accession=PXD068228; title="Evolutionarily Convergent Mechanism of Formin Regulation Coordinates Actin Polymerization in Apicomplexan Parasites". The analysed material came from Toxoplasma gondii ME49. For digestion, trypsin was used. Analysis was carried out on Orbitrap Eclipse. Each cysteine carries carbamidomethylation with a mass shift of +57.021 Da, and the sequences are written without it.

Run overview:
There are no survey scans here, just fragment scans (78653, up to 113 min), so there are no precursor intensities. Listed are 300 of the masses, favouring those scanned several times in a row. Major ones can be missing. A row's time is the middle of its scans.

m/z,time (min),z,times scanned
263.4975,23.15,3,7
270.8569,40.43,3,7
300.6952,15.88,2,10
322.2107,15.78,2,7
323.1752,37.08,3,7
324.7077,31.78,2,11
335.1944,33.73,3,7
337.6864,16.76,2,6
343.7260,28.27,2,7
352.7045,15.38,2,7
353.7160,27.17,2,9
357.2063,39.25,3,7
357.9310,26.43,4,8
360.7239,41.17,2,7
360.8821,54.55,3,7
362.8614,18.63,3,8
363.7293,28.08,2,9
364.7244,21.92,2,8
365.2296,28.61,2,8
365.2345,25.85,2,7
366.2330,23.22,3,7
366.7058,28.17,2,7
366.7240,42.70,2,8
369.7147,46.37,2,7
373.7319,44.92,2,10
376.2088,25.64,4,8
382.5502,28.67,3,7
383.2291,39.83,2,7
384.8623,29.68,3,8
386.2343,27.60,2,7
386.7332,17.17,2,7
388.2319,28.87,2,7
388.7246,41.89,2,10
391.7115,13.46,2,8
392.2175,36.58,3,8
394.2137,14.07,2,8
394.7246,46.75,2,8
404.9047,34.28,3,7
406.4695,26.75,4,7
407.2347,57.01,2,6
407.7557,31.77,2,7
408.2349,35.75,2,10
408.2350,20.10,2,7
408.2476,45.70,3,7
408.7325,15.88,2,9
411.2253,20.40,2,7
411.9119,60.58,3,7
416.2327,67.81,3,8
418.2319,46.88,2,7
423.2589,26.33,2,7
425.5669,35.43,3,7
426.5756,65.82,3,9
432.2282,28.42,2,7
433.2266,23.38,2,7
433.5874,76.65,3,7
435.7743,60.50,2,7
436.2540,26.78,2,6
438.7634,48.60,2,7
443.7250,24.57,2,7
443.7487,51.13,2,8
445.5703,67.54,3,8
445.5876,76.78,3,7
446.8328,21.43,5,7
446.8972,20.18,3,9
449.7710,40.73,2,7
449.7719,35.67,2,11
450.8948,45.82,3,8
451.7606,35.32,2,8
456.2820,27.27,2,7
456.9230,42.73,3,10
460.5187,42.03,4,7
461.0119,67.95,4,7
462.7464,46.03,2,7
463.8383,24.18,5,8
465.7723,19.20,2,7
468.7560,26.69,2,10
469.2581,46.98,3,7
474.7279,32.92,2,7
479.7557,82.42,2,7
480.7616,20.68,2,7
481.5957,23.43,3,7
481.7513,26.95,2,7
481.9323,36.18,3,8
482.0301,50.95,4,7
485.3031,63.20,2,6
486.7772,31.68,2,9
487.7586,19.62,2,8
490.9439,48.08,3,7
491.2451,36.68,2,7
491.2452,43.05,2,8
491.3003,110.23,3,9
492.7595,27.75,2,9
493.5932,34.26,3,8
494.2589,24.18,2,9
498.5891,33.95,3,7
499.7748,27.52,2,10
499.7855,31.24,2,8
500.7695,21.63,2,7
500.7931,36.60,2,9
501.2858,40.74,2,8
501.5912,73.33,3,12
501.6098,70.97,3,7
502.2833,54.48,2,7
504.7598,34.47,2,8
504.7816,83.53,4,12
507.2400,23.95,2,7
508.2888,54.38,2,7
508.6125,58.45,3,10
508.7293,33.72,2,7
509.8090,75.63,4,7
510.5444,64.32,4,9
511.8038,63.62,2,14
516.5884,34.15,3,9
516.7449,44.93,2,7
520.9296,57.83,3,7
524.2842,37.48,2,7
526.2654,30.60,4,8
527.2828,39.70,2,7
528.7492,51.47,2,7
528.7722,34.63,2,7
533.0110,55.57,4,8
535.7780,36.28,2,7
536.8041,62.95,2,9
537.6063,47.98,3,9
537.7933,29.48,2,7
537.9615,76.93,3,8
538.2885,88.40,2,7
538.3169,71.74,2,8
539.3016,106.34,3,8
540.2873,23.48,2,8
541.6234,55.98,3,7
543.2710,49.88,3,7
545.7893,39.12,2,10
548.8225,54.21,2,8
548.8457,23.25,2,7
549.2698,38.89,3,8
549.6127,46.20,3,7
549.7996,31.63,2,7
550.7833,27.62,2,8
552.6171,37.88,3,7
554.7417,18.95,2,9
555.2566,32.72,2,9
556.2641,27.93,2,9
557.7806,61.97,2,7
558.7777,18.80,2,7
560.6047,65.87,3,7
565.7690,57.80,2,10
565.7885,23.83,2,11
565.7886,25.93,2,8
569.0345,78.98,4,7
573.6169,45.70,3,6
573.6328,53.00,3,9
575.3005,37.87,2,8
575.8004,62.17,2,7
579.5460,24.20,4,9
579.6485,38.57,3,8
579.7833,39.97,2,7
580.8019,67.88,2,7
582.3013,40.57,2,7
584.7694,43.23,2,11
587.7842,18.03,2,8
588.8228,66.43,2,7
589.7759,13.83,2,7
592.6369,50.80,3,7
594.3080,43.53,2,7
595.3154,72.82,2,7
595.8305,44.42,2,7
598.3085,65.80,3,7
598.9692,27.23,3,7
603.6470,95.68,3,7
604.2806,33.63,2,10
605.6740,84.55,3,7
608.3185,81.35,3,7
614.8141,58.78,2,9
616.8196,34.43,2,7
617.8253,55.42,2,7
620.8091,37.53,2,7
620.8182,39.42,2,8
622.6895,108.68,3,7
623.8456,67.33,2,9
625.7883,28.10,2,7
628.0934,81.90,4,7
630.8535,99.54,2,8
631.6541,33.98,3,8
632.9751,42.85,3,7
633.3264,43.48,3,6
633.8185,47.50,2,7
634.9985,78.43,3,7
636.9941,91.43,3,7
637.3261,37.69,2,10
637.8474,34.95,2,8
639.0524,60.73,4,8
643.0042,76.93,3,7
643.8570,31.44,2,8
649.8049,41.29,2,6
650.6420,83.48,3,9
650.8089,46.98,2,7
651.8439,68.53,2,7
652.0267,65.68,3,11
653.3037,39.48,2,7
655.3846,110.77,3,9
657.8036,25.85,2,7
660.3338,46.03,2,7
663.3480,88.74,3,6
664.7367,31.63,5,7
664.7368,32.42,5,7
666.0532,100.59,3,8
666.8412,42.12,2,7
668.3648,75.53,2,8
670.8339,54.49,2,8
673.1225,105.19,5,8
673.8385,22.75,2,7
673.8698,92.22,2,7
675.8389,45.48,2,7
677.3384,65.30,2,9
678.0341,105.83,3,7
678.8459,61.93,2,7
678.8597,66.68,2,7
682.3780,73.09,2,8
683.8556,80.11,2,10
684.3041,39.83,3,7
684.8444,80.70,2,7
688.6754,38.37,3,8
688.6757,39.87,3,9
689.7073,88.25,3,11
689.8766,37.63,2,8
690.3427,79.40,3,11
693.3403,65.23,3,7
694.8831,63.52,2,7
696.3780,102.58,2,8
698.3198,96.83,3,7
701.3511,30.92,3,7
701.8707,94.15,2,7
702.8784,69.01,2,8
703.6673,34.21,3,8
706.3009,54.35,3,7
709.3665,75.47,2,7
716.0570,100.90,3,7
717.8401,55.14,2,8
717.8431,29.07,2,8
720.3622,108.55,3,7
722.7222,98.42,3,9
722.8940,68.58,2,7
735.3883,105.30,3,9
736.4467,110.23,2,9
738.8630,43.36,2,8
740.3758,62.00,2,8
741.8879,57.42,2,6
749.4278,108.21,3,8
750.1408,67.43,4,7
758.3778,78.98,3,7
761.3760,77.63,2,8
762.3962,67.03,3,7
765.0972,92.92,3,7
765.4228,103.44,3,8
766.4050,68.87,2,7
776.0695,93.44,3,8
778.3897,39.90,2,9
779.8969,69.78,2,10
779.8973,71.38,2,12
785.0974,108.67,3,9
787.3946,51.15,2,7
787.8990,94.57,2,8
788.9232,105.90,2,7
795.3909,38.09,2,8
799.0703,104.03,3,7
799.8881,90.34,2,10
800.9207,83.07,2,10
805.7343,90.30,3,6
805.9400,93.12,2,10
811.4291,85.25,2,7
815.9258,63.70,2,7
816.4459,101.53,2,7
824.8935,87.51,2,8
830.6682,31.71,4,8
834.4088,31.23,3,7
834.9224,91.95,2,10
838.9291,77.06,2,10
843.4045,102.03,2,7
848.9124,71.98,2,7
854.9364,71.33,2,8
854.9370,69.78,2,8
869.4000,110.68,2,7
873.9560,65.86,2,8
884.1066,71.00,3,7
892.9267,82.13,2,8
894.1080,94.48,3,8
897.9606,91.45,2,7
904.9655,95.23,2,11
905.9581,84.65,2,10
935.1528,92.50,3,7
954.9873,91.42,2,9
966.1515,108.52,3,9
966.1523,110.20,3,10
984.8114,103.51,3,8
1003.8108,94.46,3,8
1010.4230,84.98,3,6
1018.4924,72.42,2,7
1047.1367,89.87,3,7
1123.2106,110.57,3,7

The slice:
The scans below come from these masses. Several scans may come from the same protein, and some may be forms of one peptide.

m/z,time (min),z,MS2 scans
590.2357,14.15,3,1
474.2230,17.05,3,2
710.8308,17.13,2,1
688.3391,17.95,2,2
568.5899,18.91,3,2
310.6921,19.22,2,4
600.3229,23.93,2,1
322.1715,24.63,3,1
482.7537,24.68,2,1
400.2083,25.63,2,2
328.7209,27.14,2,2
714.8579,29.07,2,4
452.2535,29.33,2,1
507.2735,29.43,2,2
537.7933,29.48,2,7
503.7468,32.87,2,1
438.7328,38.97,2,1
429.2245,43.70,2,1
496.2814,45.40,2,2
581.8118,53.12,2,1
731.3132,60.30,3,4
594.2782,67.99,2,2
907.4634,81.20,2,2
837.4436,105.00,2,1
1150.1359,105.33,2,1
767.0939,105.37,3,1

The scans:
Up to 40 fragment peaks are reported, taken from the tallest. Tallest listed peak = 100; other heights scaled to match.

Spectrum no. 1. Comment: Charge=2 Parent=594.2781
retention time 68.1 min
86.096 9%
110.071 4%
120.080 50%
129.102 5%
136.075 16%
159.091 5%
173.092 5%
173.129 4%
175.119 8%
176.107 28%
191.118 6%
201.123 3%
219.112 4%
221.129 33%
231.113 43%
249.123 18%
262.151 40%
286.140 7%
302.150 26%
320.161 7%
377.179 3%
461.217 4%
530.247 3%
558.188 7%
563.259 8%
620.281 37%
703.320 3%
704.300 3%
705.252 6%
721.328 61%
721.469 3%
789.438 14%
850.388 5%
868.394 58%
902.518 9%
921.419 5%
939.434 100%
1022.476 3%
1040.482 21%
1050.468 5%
Marked peaks: 175.119 y1, 262.151 y2, 377.179 y3, 563.259 y4, 620.281 y5, 721.328 y6, 868.394 y7, 939.434 y8, 1040.482 y9, 249.123 b2, 320.161 b3, 703.320 y6-18, 704.300 y6-17, 850.388 y7-18, 921.419 y8-18, 461.217 y8-18^2, 1022.476 y9-18, 231.113 b2-18, 302.150 b3-18, 221.129 a2, 173.092 internal-TA, 191.118 internal-AF-28, 219.112 internal-AF, 120.080 Imm-F, 159.091 Imm-W
Candidate: FTAFTGWDSR (confident)
Protein: Micronemal protein 15 (MIC15, Q1PA41)

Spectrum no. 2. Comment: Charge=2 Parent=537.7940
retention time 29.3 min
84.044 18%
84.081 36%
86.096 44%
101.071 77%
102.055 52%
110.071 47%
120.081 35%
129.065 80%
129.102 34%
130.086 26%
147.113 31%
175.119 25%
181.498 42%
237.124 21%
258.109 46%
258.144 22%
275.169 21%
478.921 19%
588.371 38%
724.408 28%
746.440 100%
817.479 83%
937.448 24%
Marked peaks: 147.113 y1, 275.169 y2, 588.371 y5, 746.440 y7, 817.479 y8, 129.065 b2, 258.109 b3, 129.102 y1-18, 130.086 y1-17, 258.144 y2-17, 101.071 a2, 84.044 Imm-E-18, 84.081 Imm-K-17, 86.096 Imm-L/I, 102.055 Imm-E
Candidate: GAEAGTSLLQK (confident)
Protein: Micronemal protein 15 (MIC15, Q1PA41)

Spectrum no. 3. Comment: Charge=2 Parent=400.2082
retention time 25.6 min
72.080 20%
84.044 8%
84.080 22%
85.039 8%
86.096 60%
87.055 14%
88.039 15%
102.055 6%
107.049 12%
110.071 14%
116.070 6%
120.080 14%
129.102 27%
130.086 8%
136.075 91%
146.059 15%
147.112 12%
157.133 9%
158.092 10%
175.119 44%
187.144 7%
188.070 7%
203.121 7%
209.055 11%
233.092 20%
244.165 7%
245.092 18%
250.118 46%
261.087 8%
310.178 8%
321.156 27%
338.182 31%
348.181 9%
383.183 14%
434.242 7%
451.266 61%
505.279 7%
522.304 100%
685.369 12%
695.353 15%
Marked peaks: none
Candidate: unassigned

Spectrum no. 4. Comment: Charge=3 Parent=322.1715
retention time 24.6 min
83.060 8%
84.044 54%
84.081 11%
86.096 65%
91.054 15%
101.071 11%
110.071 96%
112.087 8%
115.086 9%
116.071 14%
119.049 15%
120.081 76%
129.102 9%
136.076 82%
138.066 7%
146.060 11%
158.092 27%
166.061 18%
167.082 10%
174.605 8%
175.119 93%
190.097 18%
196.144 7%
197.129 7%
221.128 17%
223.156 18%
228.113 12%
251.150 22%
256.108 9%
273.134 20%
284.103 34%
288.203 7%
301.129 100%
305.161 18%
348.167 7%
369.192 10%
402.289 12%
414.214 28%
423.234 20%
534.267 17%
Marked peaks: 175.119 y1, 423.234 y3, 301.129 b2, 414.214 b3, 158.092 y1-17, 305.161 y2-17, 534.267 y4-17, 273.134 a2, 223.156 internal-HL-28, 251.150 internal-HL, 84.044 Imm-Q-17, 86.096 Imm-L/I, 101.071 Imm-Q, 110.071 Imm-H, 112.087 Imm-R-17, 120.081 Imm-F, 136.076 Imm-Y
Candidate: YHLQTFR (likely)
Protein: Micronemal protein 15 (MIC15, Q1PA41), if the peptide is right

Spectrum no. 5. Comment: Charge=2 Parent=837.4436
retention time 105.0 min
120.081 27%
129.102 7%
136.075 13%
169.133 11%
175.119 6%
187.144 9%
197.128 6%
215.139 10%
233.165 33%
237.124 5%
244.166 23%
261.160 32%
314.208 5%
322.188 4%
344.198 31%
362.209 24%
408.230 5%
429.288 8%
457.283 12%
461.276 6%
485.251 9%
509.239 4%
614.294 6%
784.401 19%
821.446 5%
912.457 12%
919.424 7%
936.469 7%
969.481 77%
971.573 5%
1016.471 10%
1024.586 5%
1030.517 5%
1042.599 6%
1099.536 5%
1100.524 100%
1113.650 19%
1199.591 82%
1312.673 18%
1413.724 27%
Marked peaks: 175.119 y1, 322.188 y2, 485.251 y3, 614.294 y4, 784.401 y6, 912.457 y7, 969.481 y8, 1100.524 y9, 1199.591 y10, 1312.673 y11, 1413.724 y12, 261.160 b2, 362.209 b3, 344.198 b3-18, 457.283 b4-18, 233.165 a2, 187.144 internal-TI-28, 197.128 internal-TI-18, 215.139 internal-TI, 314.208 internal-TIV, 461.276 internal-FTIV, 120.081 Imm-F, 136.075 Imm-Y
Candidate: LFTIVMGQGLEYFR (confident)
Protein: Micronemal protein 15 (MIC15, Q1PA41)
Likely also present: FLFLIVHTAAPVTYDTTEFVPK, charge 3, m/z 837.12; its peaks: 244.166 y2, 408.230 b3, 821.446 y7, 936.469 y8, 971.573 b8, 1099.536 y9, 1113.650 b10

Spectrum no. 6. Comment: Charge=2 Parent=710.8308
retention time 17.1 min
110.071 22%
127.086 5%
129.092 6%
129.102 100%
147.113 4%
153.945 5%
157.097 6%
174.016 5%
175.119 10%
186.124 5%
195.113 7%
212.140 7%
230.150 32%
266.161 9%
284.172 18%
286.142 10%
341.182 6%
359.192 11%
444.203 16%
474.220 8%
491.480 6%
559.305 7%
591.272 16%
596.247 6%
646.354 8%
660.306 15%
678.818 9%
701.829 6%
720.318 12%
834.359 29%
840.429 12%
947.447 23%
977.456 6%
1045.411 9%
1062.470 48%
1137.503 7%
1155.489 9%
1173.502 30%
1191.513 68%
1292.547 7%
Marked peaks: 147.113 y1, 284.172 y2, 444.203 y3, 591.272 y4, 720.318 y5, 834.359 y6, 947.447 y7, 1062.470 y8, 1191.513 y9, 660.306 y10^2, 230.150 b2, 359.192 b3, 474.220 b4, 977.456 b8, 129.102 y1-18, 266.161 y2-18, 1173.502 y9-18, 212.140 b2-18, 341.182 b3-18, 701.829 parent-18^2, 110.071 Imm-H
Candidate: TKEDLNEFCHK (confident)
Protein: Micronemal protein 15 (MIC15, Q1PA41)

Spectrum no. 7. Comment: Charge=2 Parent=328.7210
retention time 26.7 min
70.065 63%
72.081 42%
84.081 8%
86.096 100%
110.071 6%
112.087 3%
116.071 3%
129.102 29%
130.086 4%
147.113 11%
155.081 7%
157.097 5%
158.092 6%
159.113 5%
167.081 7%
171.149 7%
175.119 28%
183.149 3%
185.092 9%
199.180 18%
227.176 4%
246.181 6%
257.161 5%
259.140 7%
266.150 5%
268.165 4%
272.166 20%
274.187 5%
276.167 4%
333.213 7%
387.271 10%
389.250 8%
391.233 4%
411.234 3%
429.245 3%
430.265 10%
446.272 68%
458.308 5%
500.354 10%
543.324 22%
Marked peaks: none
Candidate: none found

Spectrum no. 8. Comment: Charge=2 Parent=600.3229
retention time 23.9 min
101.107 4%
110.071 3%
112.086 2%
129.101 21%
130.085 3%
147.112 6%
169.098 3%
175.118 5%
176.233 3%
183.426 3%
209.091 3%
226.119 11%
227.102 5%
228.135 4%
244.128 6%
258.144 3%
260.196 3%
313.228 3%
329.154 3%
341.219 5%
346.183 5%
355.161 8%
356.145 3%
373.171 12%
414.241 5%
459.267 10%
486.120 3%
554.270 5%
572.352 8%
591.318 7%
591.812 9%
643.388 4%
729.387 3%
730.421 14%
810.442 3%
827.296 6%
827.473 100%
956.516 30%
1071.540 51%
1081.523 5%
Marked peaks: 175.118 y1, 346.183 y3, 459.267 y4, 572.352 y5, 643.388 y6, 730.421 y7, 827.473 y8, 414.241 y8^2, 956.516 y9, 1071.540 y10, 244.128 b2, 373.171 b3, 329.154 y3-17, 810.442 y8-17, 226.119 b2-18, 227.102 b2-17, 355.161 b3-18, 356.145 b3-17, 101.107 a1, 591.318 parent-18^2, 591.812 parent-17^2, 112.086 Imm-R-17
Candidate: KDEPSAILGNR (confident)
Protein: Micronemal protein 15 (MIC15, Q1PA41)

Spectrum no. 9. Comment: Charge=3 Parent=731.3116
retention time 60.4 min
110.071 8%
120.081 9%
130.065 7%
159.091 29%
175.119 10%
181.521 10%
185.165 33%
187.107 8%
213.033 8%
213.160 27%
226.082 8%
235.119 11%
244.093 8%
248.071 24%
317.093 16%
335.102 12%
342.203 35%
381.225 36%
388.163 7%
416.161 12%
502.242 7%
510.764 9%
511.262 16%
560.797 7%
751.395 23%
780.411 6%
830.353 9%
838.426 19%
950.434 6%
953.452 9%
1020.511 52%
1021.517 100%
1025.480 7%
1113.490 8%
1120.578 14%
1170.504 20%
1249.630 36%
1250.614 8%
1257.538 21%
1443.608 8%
Marked peaks: 381.225 y3, 751.395 y6, 838.426 y7, 953.452 y8, 1113.490 y9, 1170.504 y10, 1257.538 y11, 1443.608 y12, 830.353 y14^2, 248.071 b2, 335.102 b3, 317.093 b3-18, 416.161 b4-18, 110.071 Imm-H, 159.091 Imm-W
Candidate: SCSVVSEWSGCDSPCLPHK (confident)
Protein: Micronemal protein 15 (MIC15, Q1PA41)

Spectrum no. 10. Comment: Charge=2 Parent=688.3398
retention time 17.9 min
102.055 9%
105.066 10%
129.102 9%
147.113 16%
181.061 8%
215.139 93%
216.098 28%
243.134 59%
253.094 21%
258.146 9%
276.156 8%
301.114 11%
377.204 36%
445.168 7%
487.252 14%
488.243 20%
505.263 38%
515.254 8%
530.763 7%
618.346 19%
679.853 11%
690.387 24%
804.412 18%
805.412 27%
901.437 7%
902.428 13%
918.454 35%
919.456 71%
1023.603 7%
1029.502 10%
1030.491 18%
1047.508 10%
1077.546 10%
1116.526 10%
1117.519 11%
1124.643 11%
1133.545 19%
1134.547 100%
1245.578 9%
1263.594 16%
Marked peaks: 147.113 y1, 276.156 y2, 377.204 y3, 505.263 y4, 618.346 y5, 804.412 y7, 918.454 y8, 1133.545 y10, 243.134 b2, 129.102 y1-18, 258.146 y2-18, 487.252 y4-18, 901.437 y8-17, 1116.526 y10-17, 215.139 a2, 216.098 internal-SQ, 301.114 internal-NDA, 445.168 internal-SQND, 102.055 Imm-E
Candidate: LESQNDAIQTEK (confident)
Protein: Micronemal protein 15 (MIC15, Q1PA41)

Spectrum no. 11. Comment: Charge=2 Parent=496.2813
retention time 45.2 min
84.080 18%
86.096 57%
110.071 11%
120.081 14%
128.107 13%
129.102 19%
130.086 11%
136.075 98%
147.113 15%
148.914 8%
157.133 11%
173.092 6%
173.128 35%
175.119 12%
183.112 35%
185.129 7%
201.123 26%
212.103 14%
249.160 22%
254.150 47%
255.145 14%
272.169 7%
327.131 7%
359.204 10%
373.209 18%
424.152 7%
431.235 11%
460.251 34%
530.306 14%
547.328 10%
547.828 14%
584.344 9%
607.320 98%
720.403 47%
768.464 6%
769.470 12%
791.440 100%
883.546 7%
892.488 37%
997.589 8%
Marked peaks: 175.119 y1, 272.169 y2, 359.204 y3, 460.251 y4, 607.320 y5, 791.440 y7, 892.488 y8, 201.123 b2, 255.145 y2-17, 183.112 b2-18, 254.150 b3-18, 173.128 a2, 157.133 internal-AL-28, 173.092 internal-TA, 185.129 internal-AL, 86.096 Imm-L/I, 120.081 Imm-F
Candidate: VTALFTSPR (confident)
Protein: Transmembrane protein (TGME49_263660, A0A125YUJ8)

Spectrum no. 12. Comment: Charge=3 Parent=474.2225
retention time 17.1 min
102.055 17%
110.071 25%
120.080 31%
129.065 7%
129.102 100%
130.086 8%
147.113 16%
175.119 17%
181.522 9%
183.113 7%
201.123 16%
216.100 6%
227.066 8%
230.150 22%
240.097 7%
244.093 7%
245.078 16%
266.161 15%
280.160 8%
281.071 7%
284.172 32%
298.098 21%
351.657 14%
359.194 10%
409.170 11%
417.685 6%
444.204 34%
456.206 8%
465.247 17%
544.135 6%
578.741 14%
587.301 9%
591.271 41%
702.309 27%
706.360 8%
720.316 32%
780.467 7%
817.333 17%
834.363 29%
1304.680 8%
The same neutral mass as scan 6, at another charge and at about the same time. Recurring here: scan 6's b2, b3, y1, y2, y3, y4, y5 and y6.
Marked peaks: 147.113 y1, 284.172 y2, 444.204 y3, 591.271 y4, 720.316 y5, 834.363 y6, 417.685 y6^2, 230.150 b2, 359.194 b3, 587.301 b5, 129.102 y1-18, 130.086 y1-17, 266.161 y2-18, 702.309 y5-18, 351.657 y5-18^2, 817.333 y6-17, 409.170 y6-17^2, 456.206 b4-18, 216.100 internal-NE-28, 227.066 internal-ED-18, 244.093 internal-NE, 245.078 internal-ED, 298.098 internal-CH, 102.055 Imm-E, 110.071 Imm-H, 120.080 Imm-F
Candidate: TKEDLNEFCHK (confident)
Protein: Micronemal protein 15 (MIC15, Q1PA41)

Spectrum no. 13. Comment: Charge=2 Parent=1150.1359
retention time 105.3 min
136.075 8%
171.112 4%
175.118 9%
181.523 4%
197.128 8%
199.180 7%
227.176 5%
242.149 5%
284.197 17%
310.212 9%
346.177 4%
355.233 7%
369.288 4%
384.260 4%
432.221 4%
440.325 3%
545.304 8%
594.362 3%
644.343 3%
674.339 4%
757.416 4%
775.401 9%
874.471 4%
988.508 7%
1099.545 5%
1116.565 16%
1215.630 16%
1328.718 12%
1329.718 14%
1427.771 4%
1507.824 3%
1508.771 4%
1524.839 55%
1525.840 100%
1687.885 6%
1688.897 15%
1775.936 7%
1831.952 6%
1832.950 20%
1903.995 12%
Marked peaks: 175.118 y1, 432.221 y3, 545.304 y4, 674.339 y5, 775.401 y6, 874.471 y7, 988.508 y8, 1116.565 y9, 1215.630 y10, 1328.718 y11, 1427.771 y12, 1524.839 y13, 1687.885 y14, 1831.952 y16, 227.176 b2, 284.197 b3, 1099.545 y9-17, 594.362 b7-18, 757.416 b8-18, 199.180 a2, 171.112 internal-LG, 197.128 internal-PV, 242.149 internal-LQ, 310.212 internal-PVL, 355.233 internal-LGLA, 136.075 Imm-Y, 1329.718 y11+i, 1525.840 y13+i
Candidate: LLGLAGSYPVLVQNVTELQER (confident)
Protein: Micronemal protein 15 (MIC15, Q1PA41)

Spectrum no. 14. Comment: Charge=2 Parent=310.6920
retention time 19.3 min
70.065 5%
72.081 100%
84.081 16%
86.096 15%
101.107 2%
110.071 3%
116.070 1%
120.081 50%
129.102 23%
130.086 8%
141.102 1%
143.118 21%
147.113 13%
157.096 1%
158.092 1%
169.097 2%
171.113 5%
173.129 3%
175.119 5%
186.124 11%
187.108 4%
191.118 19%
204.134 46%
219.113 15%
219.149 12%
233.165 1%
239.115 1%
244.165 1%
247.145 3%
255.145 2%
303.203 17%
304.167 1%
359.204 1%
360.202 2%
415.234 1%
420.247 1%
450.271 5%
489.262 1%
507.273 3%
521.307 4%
Marked peaks: none
Candidate: none found

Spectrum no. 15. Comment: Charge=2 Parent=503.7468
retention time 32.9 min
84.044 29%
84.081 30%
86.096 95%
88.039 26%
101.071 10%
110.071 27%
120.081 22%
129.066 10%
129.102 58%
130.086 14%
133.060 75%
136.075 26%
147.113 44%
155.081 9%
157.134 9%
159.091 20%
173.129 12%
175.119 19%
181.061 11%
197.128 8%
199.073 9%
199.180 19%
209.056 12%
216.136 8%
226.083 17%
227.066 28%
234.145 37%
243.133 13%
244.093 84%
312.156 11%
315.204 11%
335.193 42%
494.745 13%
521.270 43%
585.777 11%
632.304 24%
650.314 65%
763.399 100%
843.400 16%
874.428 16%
Marked peaks: 147.113 y1, 234.145 y2, 335.193 y3, 521.270 y4, 650.314 y5, 763.399 y6, 244.093 b2, 129.102 y1-18, 130.086 y1-17, 216.136 y2-18, 632.304 y5-18, 874.428 y7-17, 226.083 b2-18, 227.066 b2-17, 88.039 a1, 494.745 parent-18^2, 243.133 internal-IE, 84.044 Imm-E-18, 84.081 Imm-K-17, 86.096 Imm-L/I, 101.071 Imm-Q, 159.091 Imm-W
Candidate: DQIEWTSK (confident)
Protein: Micronemal protein 15 (MIC15, Q1PA41)

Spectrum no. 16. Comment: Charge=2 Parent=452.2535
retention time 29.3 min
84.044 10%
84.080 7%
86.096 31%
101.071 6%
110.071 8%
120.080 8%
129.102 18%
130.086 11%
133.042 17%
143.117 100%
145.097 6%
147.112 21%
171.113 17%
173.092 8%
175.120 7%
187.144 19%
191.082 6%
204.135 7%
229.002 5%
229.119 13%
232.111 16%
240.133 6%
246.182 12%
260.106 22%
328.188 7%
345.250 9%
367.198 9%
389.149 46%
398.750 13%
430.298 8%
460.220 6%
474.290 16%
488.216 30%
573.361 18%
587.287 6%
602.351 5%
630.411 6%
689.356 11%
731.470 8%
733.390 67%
Marked peaks: 147.112 y1, 246.182 y2, 345.250 y3, 474.290 y4, 573.361 y5, 733.390 y6, 367.198 y6^2, 171.113 b2, 129.102 y1-18, 130.086 y1-17, 143.117 a2, 229.119 internal-VE, 232.111 internal-VC-28, 260.106 internal-VC, 328.188 internal-VEV, 389.149 internal-CVE, 488.216 internal-VCVE, 84.044 Imm-E-18, 84.080 Imm-K-17, 133.042 Imm-C(cam)
Candidate: AVCVEVVK (confident)
Protein: Micronemal protein 15 (MIC15, Q1PA41)

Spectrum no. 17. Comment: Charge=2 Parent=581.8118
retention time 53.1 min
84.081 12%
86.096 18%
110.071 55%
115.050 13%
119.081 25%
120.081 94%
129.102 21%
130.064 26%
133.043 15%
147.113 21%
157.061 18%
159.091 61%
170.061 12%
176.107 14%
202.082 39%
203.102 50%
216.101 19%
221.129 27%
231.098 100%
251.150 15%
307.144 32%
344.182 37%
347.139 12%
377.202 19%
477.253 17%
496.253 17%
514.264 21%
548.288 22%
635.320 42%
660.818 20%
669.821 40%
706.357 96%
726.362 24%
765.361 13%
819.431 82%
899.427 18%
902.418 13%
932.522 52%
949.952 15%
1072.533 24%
Marked peaks: 147.113 y1, 307.144 y2, 477.253 y4, 548.288 y5, 635.320 y6, 706.357 y7, 932.522 y9, 231.098 b2, 344.182 b3, 129.102 y1-18, 203.102 a2, 84.081 Imm-K-17, 86.096 Imm-L/I, 133.043 Imm-C(cam)
Candidate: TELLASAGLCK (confident)
Protein: Micronemal protein 15 (MIC15, Q1PA41)

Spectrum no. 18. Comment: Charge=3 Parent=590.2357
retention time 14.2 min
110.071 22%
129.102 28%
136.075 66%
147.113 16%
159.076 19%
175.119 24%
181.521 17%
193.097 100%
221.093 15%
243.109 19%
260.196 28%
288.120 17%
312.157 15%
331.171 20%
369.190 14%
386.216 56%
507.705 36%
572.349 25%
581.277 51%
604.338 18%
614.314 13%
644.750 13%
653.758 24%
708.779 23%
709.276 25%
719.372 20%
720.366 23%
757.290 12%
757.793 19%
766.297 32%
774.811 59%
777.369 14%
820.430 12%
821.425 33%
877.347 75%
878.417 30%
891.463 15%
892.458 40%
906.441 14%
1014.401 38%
Marked peaks: 175.119 y1, 386.216 y4, 877.347 y8, 1014.401 y9, 507.705 y9^2, 653.758 y11^2, 774.811 y13^2, 221.093 b2, 369.190 y4-17, 644.750 y11-18^2, 708.779 y12-18^2, 709.276 y12-17^2, 766.297 y13-17^2, 193.097 a2, 243.109 internal-NQ, 110.071 Imm-H, 136.075 Imm-Y
Candidate: GYNQEYHGCNCPGGR (probable)
Protein: Micronemal protein 15 (MIC15, Q1PA41)

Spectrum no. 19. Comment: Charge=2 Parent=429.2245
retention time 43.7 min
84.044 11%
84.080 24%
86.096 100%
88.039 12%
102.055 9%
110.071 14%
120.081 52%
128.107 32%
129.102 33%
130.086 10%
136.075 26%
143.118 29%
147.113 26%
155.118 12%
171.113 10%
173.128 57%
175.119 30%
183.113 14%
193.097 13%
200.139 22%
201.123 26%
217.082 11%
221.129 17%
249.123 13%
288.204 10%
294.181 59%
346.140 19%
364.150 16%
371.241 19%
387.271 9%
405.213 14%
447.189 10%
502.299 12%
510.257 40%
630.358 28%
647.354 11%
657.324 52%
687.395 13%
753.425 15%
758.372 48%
Marked peaks: 147.113 y1, 294.181 y2, 510.257 y4, 657.324 y5, 758.372 y6, 201.123 b2, 129.102 y1-18, 130.086 y1-17, 405.213 y3-18, 183.113 b2-18, 173.128 a2, 217.082 internal-SE, 221.129 internal-TF-28, 249.123 internal-TF, 346.140 internal-FSE-18, 364.150 internal-FSE, 84.044 Imm-E-18, 84.080 Imm-K-17, 102.055 Imm-E, 120.081 Imm-F
Candidate: VTFSEFK (confident)
Protein: Micronemal protein 15 (MIC15, Q1PA41)

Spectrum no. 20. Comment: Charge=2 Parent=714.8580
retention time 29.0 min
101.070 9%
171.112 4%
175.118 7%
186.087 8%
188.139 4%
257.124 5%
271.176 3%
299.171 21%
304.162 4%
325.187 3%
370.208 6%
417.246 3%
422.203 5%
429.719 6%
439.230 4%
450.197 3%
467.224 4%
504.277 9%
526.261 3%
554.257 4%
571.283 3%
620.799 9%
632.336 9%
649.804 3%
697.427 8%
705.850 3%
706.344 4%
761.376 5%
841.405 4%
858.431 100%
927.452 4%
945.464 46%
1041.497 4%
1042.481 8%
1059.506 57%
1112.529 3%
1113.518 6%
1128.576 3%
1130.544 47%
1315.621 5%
Marked peaks: 175.118 y1, 304.162 y2, 417.246 y3, 504.277 y4, 632.336 y5, 761.376 y6, 858.431 y7, 429.719 y7^2, 945.464 y8, 1059.506 y9, 1130.544 y10, 1315.621 y12, 171.112 b2, 299.171 b3, 370.208 b4, 571.283 b6, 841.405 y7-17, 927.452 y8-18, 1041.497 y9-18, 1042.481 y9-17, 1112.529 y10-18, 1113.518 y10-17, 620.799 y11-18^2, 649.804 y12-17^2, 467.224 b5-17, 554.257 b6-17, 271.176 a3, 705.850 parent-18^2, 706.344 parent-17^2, 186.087 internal-GQ, 257.124 internal-GQA, 101.070 Imm-Q
Candidate: LGQANSPEQSLER (confident)
Protein: Micronemal protein 15 (MIC15, Q1PA41)

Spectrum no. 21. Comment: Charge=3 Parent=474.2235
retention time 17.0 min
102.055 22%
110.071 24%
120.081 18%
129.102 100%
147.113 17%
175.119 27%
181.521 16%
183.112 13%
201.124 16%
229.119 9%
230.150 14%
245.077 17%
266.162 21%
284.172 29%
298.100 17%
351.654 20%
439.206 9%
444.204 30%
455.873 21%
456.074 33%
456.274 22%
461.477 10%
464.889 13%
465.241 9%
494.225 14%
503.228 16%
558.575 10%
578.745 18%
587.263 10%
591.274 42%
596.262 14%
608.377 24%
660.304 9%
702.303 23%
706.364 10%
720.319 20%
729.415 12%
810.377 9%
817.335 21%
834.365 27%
The same neutral mass as scan 6, at another charge and at about the same time. Recurring here: scan 6's b2, y1, y2, y3, y4, y5, y6 and y10^2.
Marked peaks: 147.113 y1, 284.172 y2, 444.204 y3, 591.274 y4, 720.319 y5, 834.365 y6, 596.262 y9^2, 660.304 y10^2, 230.150 b2, 129.102 y1-18, 266.162 y2-18, 702.303 y5-18, 351.654 y5-18^2, 817.335 y6-17, 587.263 y9-18^2, 102.055 Imm-E, 110.071 Imm-H, 120.081 Imm-F
Candidate: TKEDLNEFCHK (confident)
Protein: Micronemal protein 15 (MIC15, Q1PA41)

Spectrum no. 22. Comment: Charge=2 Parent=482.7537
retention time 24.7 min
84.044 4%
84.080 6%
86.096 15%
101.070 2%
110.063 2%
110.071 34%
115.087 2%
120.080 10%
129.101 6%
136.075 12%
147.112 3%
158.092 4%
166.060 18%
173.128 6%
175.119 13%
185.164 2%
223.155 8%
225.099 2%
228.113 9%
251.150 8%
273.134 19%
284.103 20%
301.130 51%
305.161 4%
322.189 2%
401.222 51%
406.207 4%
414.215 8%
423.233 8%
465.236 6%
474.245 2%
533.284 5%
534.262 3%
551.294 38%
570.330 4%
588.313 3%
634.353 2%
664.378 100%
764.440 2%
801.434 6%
Marked peaks: 175.119 y1, 322.189 y2, 423.233 y3, 551.294 y4, 664.378 y5, 801.434 y6, 401.222 y6^2, 301.130 b2, 414.215 b3, 158.092 y1-17, 305.161 y2-17, 406.207 y3-17, 533.284 y4-18, 534.262 y4-17, 273.134 a2, 474.245 parent-17^2, 223.155 internal-HL-28, 251.150 internal-HL, 84.044 Imm-Q-17, 86.096 Imm-L/I, 101.070 Imm-Q, 110.071 Imm-H, 120.080 Imm-F, 136.075 Imm-Y
Candidate: YHLQTFR (confident)
Protein: Micronemal protein 15 (MIC15, Q1PA41)

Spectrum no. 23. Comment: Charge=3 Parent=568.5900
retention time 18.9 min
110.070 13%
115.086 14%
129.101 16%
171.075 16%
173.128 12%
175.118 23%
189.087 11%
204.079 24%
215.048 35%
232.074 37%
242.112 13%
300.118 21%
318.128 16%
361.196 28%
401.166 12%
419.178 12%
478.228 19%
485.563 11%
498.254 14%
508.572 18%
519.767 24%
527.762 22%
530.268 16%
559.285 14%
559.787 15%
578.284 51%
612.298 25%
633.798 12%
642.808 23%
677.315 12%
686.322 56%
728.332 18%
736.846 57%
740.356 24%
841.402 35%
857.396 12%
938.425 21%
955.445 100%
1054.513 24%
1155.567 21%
Marked peaks: 175.118 y1, 361.196 y2, 498.254 y3, 612.298 y4, 740.356 y5, 841.402 y6, 955.445 y7, 478.228 y7^2, 1054.513 y8, 527.762 y8^2, 1155.567 y9, 578.284 y9^2, 642.808 y10^2, 686.322 y11^2, 736.846 y12^2, 232.074 b2, 938.425 y7-17, 633.798 y10-18^2, 677.315 y11-18^2, 728.332 y12-17^2, 204.079 a2, 171.075 internal-TS-18, 189.087 internal-TS, 300.118 internal-TSE-18, 318.128 internal-TSE, 419.178 internal-TSET, 110.070 Imm-H
Candidate: ACTSETVNTQNHWR (confident)
Protein: Micronemal protein 15 (MIC15, Q1PA41)

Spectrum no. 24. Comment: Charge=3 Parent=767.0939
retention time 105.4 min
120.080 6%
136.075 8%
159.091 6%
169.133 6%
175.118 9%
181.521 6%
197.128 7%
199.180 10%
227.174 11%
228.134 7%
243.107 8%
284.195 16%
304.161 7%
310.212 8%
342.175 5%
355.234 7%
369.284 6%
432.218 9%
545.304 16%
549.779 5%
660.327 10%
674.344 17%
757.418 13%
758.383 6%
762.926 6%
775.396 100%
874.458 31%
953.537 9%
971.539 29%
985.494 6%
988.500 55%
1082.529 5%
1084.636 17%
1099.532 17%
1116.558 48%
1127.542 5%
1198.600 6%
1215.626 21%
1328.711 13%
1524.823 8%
Same neutral mass as scan 13, in a different charge state and at about the same time. Recurring here: that scan's y5, y6, y7, y8, y9, y10, y11 and y13.
Marked peaks: 175.118 y1, 304.161 y2, 432.218 y3, 545.304 y4, 674.344 y5, 775.396 y6, 874.458 y7, 988.500 y8, 1116.558 y9, 1215.626 y10, 1328.711 y11, 1524.823 y13, 762.926 y13^2, 227.174 b2, 284.195 b3, 1084.636 b11, 1099.532 y9-17, 549.779 y9-18^2, 1198.600 y10-17, 757.418 b8-18, 953.537 b10-18, 199.180 a2, 169.133 internal-PV-28, 197.128 internal-PV, 228.134 internal-VQ, 243.107 internal-QN, 310.212 internal-PVL, 342.175 internal-VQN, 355.234 internal-LGLA, 136.075 Imm-Y
Candidate: LLGLAGSYPVLVQNVTELQER (confident)
Protein: Micronemal protein 15 (MIC15, Q1PA41)

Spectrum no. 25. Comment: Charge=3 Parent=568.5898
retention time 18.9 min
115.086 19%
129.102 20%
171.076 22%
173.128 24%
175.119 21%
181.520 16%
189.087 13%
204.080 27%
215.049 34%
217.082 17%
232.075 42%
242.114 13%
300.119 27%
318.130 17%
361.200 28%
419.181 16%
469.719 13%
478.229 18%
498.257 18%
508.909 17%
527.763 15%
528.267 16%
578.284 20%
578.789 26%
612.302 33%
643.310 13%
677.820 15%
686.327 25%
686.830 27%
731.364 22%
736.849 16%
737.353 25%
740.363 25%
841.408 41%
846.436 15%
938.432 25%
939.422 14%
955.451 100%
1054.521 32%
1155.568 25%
The same precursor as scan 23 and at about the same time. The peaks in common include that scan's y7, y7^2, y8, y8^2, y9, y9^2, y11^2 and y12^2.
Marked peaks: 175.119 y1, 361.200 y2, 498.257 y3, 612.302 y4, 740.363 y5, 841.408 y6, 955.451 y7, 478.229 y7^2, 1054.521 y8, 527.763 y8^2, 1155.568 y9, 578.284 y9^2, 686.327 y11^2, 736.849 y12^2, 232.075 b2, 938.432 y7-17, 469.719 y7-17^2, 204.080 a2, 171.076 internal-TS-18, 189.087 internal-TS, 217.082 internal-SE, 300.119 internal-TSE-18, 318.130 internal-TSE, 419.181 internal-TSET, 528.267 y8^2+i, 578.789 y9^2+i, 686.830 y11^2+i, 737.353 y12^2+i
Candidate: ACTSETVNTQNHWR (confident)
Protein: Micronemal protein 15 (MIC15, Q1PA41)

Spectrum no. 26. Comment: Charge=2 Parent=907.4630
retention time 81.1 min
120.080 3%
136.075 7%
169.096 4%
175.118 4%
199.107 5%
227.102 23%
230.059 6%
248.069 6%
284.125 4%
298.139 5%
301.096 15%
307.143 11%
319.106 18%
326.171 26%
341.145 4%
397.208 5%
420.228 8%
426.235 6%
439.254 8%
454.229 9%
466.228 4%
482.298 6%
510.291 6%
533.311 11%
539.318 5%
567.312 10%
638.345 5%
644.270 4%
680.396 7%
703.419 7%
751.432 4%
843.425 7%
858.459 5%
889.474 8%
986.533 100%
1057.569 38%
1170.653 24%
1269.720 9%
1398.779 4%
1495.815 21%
Marked peaks: 307.143 y2, 420.228 y3, 533.311 y4, 703.419 y6, 889.474 y8, 986.533 y9, 1057.569 y10, 1170.653 y11, 1269.720 y12, 1495.815 y14, 248.069 b2, 319.106 b3, 644.270 b6, 230.059 b2-18, 301.096 b3-18, 169.096 internal-AP, 199.107 internal-PE-28, 227.102 internal-PE, 284.125 internal-PGE, 298.139 internal-APE, 326.171 internal-PEV, 341.145 internal-PGEG, 397.208 internal-APEV, 439.254 internal-PEVL, 454.229 internal-PGEGI, 510.291 internal-PEVLA, 567.312 internal-PGEGII
Candidate: CSAPEVLAPGEGIILCK (confident)
Protein: Micronemal protein 15 (MIC15, Q1PA41)

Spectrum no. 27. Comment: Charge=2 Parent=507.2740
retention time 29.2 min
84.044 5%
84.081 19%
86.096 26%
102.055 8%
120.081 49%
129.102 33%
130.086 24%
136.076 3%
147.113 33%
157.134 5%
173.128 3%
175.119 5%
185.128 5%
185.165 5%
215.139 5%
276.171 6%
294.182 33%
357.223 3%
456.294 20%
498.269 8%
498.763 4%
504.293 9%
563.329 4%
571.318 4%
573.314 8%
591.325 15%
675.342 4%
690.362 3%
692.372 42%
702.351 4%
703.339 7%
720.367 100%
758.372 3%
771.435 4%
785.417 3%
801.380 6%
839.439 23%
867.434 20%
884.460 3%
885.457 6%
Against scan 19, this peptide measures about 156.10 Da heavier. Shared peaks include that scan's y1, y2 and y6. Shifted by that mass: scan 19's b2 to 357.223 (b3 here).
Marked peaks: 147.113 y1, 294.182 y2, 758.372 y6, 357.223 b3, 504.293 b4, 591.325 b5, 720.367 b6, 867.434 b7, 129.102 y1-18, 130.086 y1-17, 276.171 y2-18, 573.314 b5-18, 702.351 b6-18, 703.339 b6-17, 563.329 a5, 692.372 a6, 839.439 a7, 498.269 parent-18^2, 498.763 parent-17^2, 84.044 Imm-E-18, 84.081 Imm-K-17, 102.055 Imm-E, 120.081 Imm-F
Candidate: RVTFSEFK (confident)
Protein: Micronemal protein 15 (MIC15, Q1PA41)

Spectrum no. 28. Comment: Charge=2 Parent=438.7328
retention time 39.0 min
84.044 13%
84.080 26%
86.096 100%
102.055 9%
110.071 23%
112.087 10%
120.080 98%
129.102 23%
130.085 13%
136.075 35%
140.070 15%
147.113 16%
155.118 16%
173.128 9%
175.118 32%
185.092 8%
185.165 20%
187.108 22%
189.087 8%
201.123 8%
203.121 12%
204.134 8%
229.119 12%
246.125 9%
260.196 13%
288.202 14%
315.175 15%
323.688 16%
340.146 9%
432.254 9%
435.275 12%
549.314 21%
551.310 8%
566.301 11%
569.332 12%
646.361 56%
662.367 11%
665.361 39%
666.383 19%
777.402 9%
Marked peaks: 175.118 y1, 288.202 y2, 435.275 y3, 549.314 y4, 646.361 y5, 323.688 y5^2, 315.175 y5-17^2, 102.055 a1, 84.044 Imm-E-18, 86.096 Imm-L/I, 112.087 Imm-R-17, 120.080 Imm-F
Candidate: ETPNFLR (probable)
Protein: Transmembrane protein (TGME49_263660, A0A125YUJ8)

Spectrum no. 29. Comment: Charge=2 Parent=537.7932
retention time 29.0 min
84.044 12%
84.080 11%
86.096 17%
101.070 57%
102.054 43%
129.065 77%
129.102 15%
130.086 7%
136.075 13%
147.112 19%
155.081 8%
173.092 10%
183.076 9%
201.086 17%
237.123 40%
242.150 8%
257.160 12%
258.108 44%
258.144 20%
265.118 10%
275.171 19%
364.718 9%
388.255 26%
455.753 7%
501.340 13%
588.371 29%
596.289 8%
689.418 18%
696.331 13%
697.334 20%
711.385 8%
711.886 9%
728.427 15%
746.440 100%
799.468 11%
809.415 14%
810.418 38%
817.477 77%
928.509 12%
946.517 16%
Same precursor as scan 2 and at about the same time. The peaks in common include scan 2's b2, b3, y1, y2, y5, y7 and y8.
Marked peaks: 147.112 y1, 275.171 y2, 388.255 y3, 501.340 y4, 588.371 y5, 689.418 y6, 746.440 y7, 817.477 y8, 946.517 y9, 129.065 b2, 258.108 b3, 129.102 y1-18, 130.086 y1-17, 257.160 y2-18, 258.144 y2-17, 728.427 y7-18, 364.718 y7-18^2, 799.468 y8-18, 928.509 y9-18, 101.070 a2, 173.092 internal-AE-28, 183.076 internal-AE-18, 201.086 internal-AE, 242.150 internal-LQ, 84.044 Imm-E-18, 84.080 Imm-K-17, 86.096 Imm-L/I, 102.054 Imm-E
Candidate: GAEAGTSLLQK (confident)
Protein: Micronemal protein 15 (MIC15, Q1PA41)

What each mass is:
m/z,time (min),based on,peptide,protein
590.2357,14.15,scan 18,GYNQEYHGCNCPGGR,MIC15
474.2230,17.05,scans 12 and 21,TKEDLNEFCHK,MIC15
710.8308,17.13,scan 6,TKEDLNEFCHK,MIC15
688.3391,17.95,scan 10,LESQNDAIQTEK,MIC15
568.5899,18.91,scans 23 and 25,ACTSETVNTQNHWR,MIC15
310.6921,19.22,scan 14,unassigned,-
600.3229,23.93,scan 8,KDEPSAILGNR,MIC15
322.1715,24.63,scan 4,YHLQTFR (uncertain),"MIC15, if the peptide is right"
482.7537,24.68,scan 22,YHLQTFR,MIC15
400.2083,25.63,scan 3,unassigned,-
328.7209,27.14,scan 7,unassigned,-
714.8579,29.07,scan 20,LGQANSPEQSLER,MIC15
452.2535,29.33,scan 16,AVCVEVVK,MIC15
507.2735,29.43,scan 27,RVTFSEFK,MIC15
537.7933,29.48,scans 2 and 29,GAEAGTSLLQK,MIC15
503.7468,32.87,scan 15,DQIEWTSK,MIC15
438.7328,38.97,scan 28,ETPNFLR,Transmembrane protein (A0A125YUJ8)
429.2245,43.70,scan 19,VTFSEFK,MIC15
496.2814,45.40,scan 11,VTALFTSPR,Transmembrane protein (A0A125YUJ8)
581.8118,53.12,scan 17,TELLASAGLCK,MIC15
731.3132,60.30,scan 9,SCSVVSEWSGCDSPCLPHK,MIC15
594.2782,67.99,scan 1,FTAFTGWDSR,MIC15
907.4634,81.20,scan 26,CSAPEVLAPGEGIILCK,MIC15
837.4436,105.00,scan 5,LFTIVMGQGLEYFR,MIC15
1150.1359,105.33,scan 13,LLGLAGSYPVLVQNVTELQER,MIC15
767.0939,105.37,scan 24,LLGLAGSYPVLVQNVTELQER,MIC15

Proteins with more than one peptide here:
- Scans 1, 2, 5, 6, 8, 9, 10, 12, 13, 15, 16, 17, 18, 19, 20, 21, 22, 23, 24, 25, 26, 27 and 29: 18 peptides of Micronemal protein 15 (MIC15, Q1PA41). These scans cover residues 1348-1354, 1448-1458, 1616-1625, 1637-1661, 1827-1840, 2018-2025, 2039-2049, 2075-2093, 2155-2162, 2371-2389, 2463-2479, 2530-2541, 2614-2628, 2738-2758 and 2865-2877 of its 2909 residues. Scan 4 may belong here too.
- Scans 11 and 28: 2 peptides of Transmembrane protein (TGME49_263660, A0A125YUJ8). These scans cover residues 138-144 and 273-281 of its 282 residues.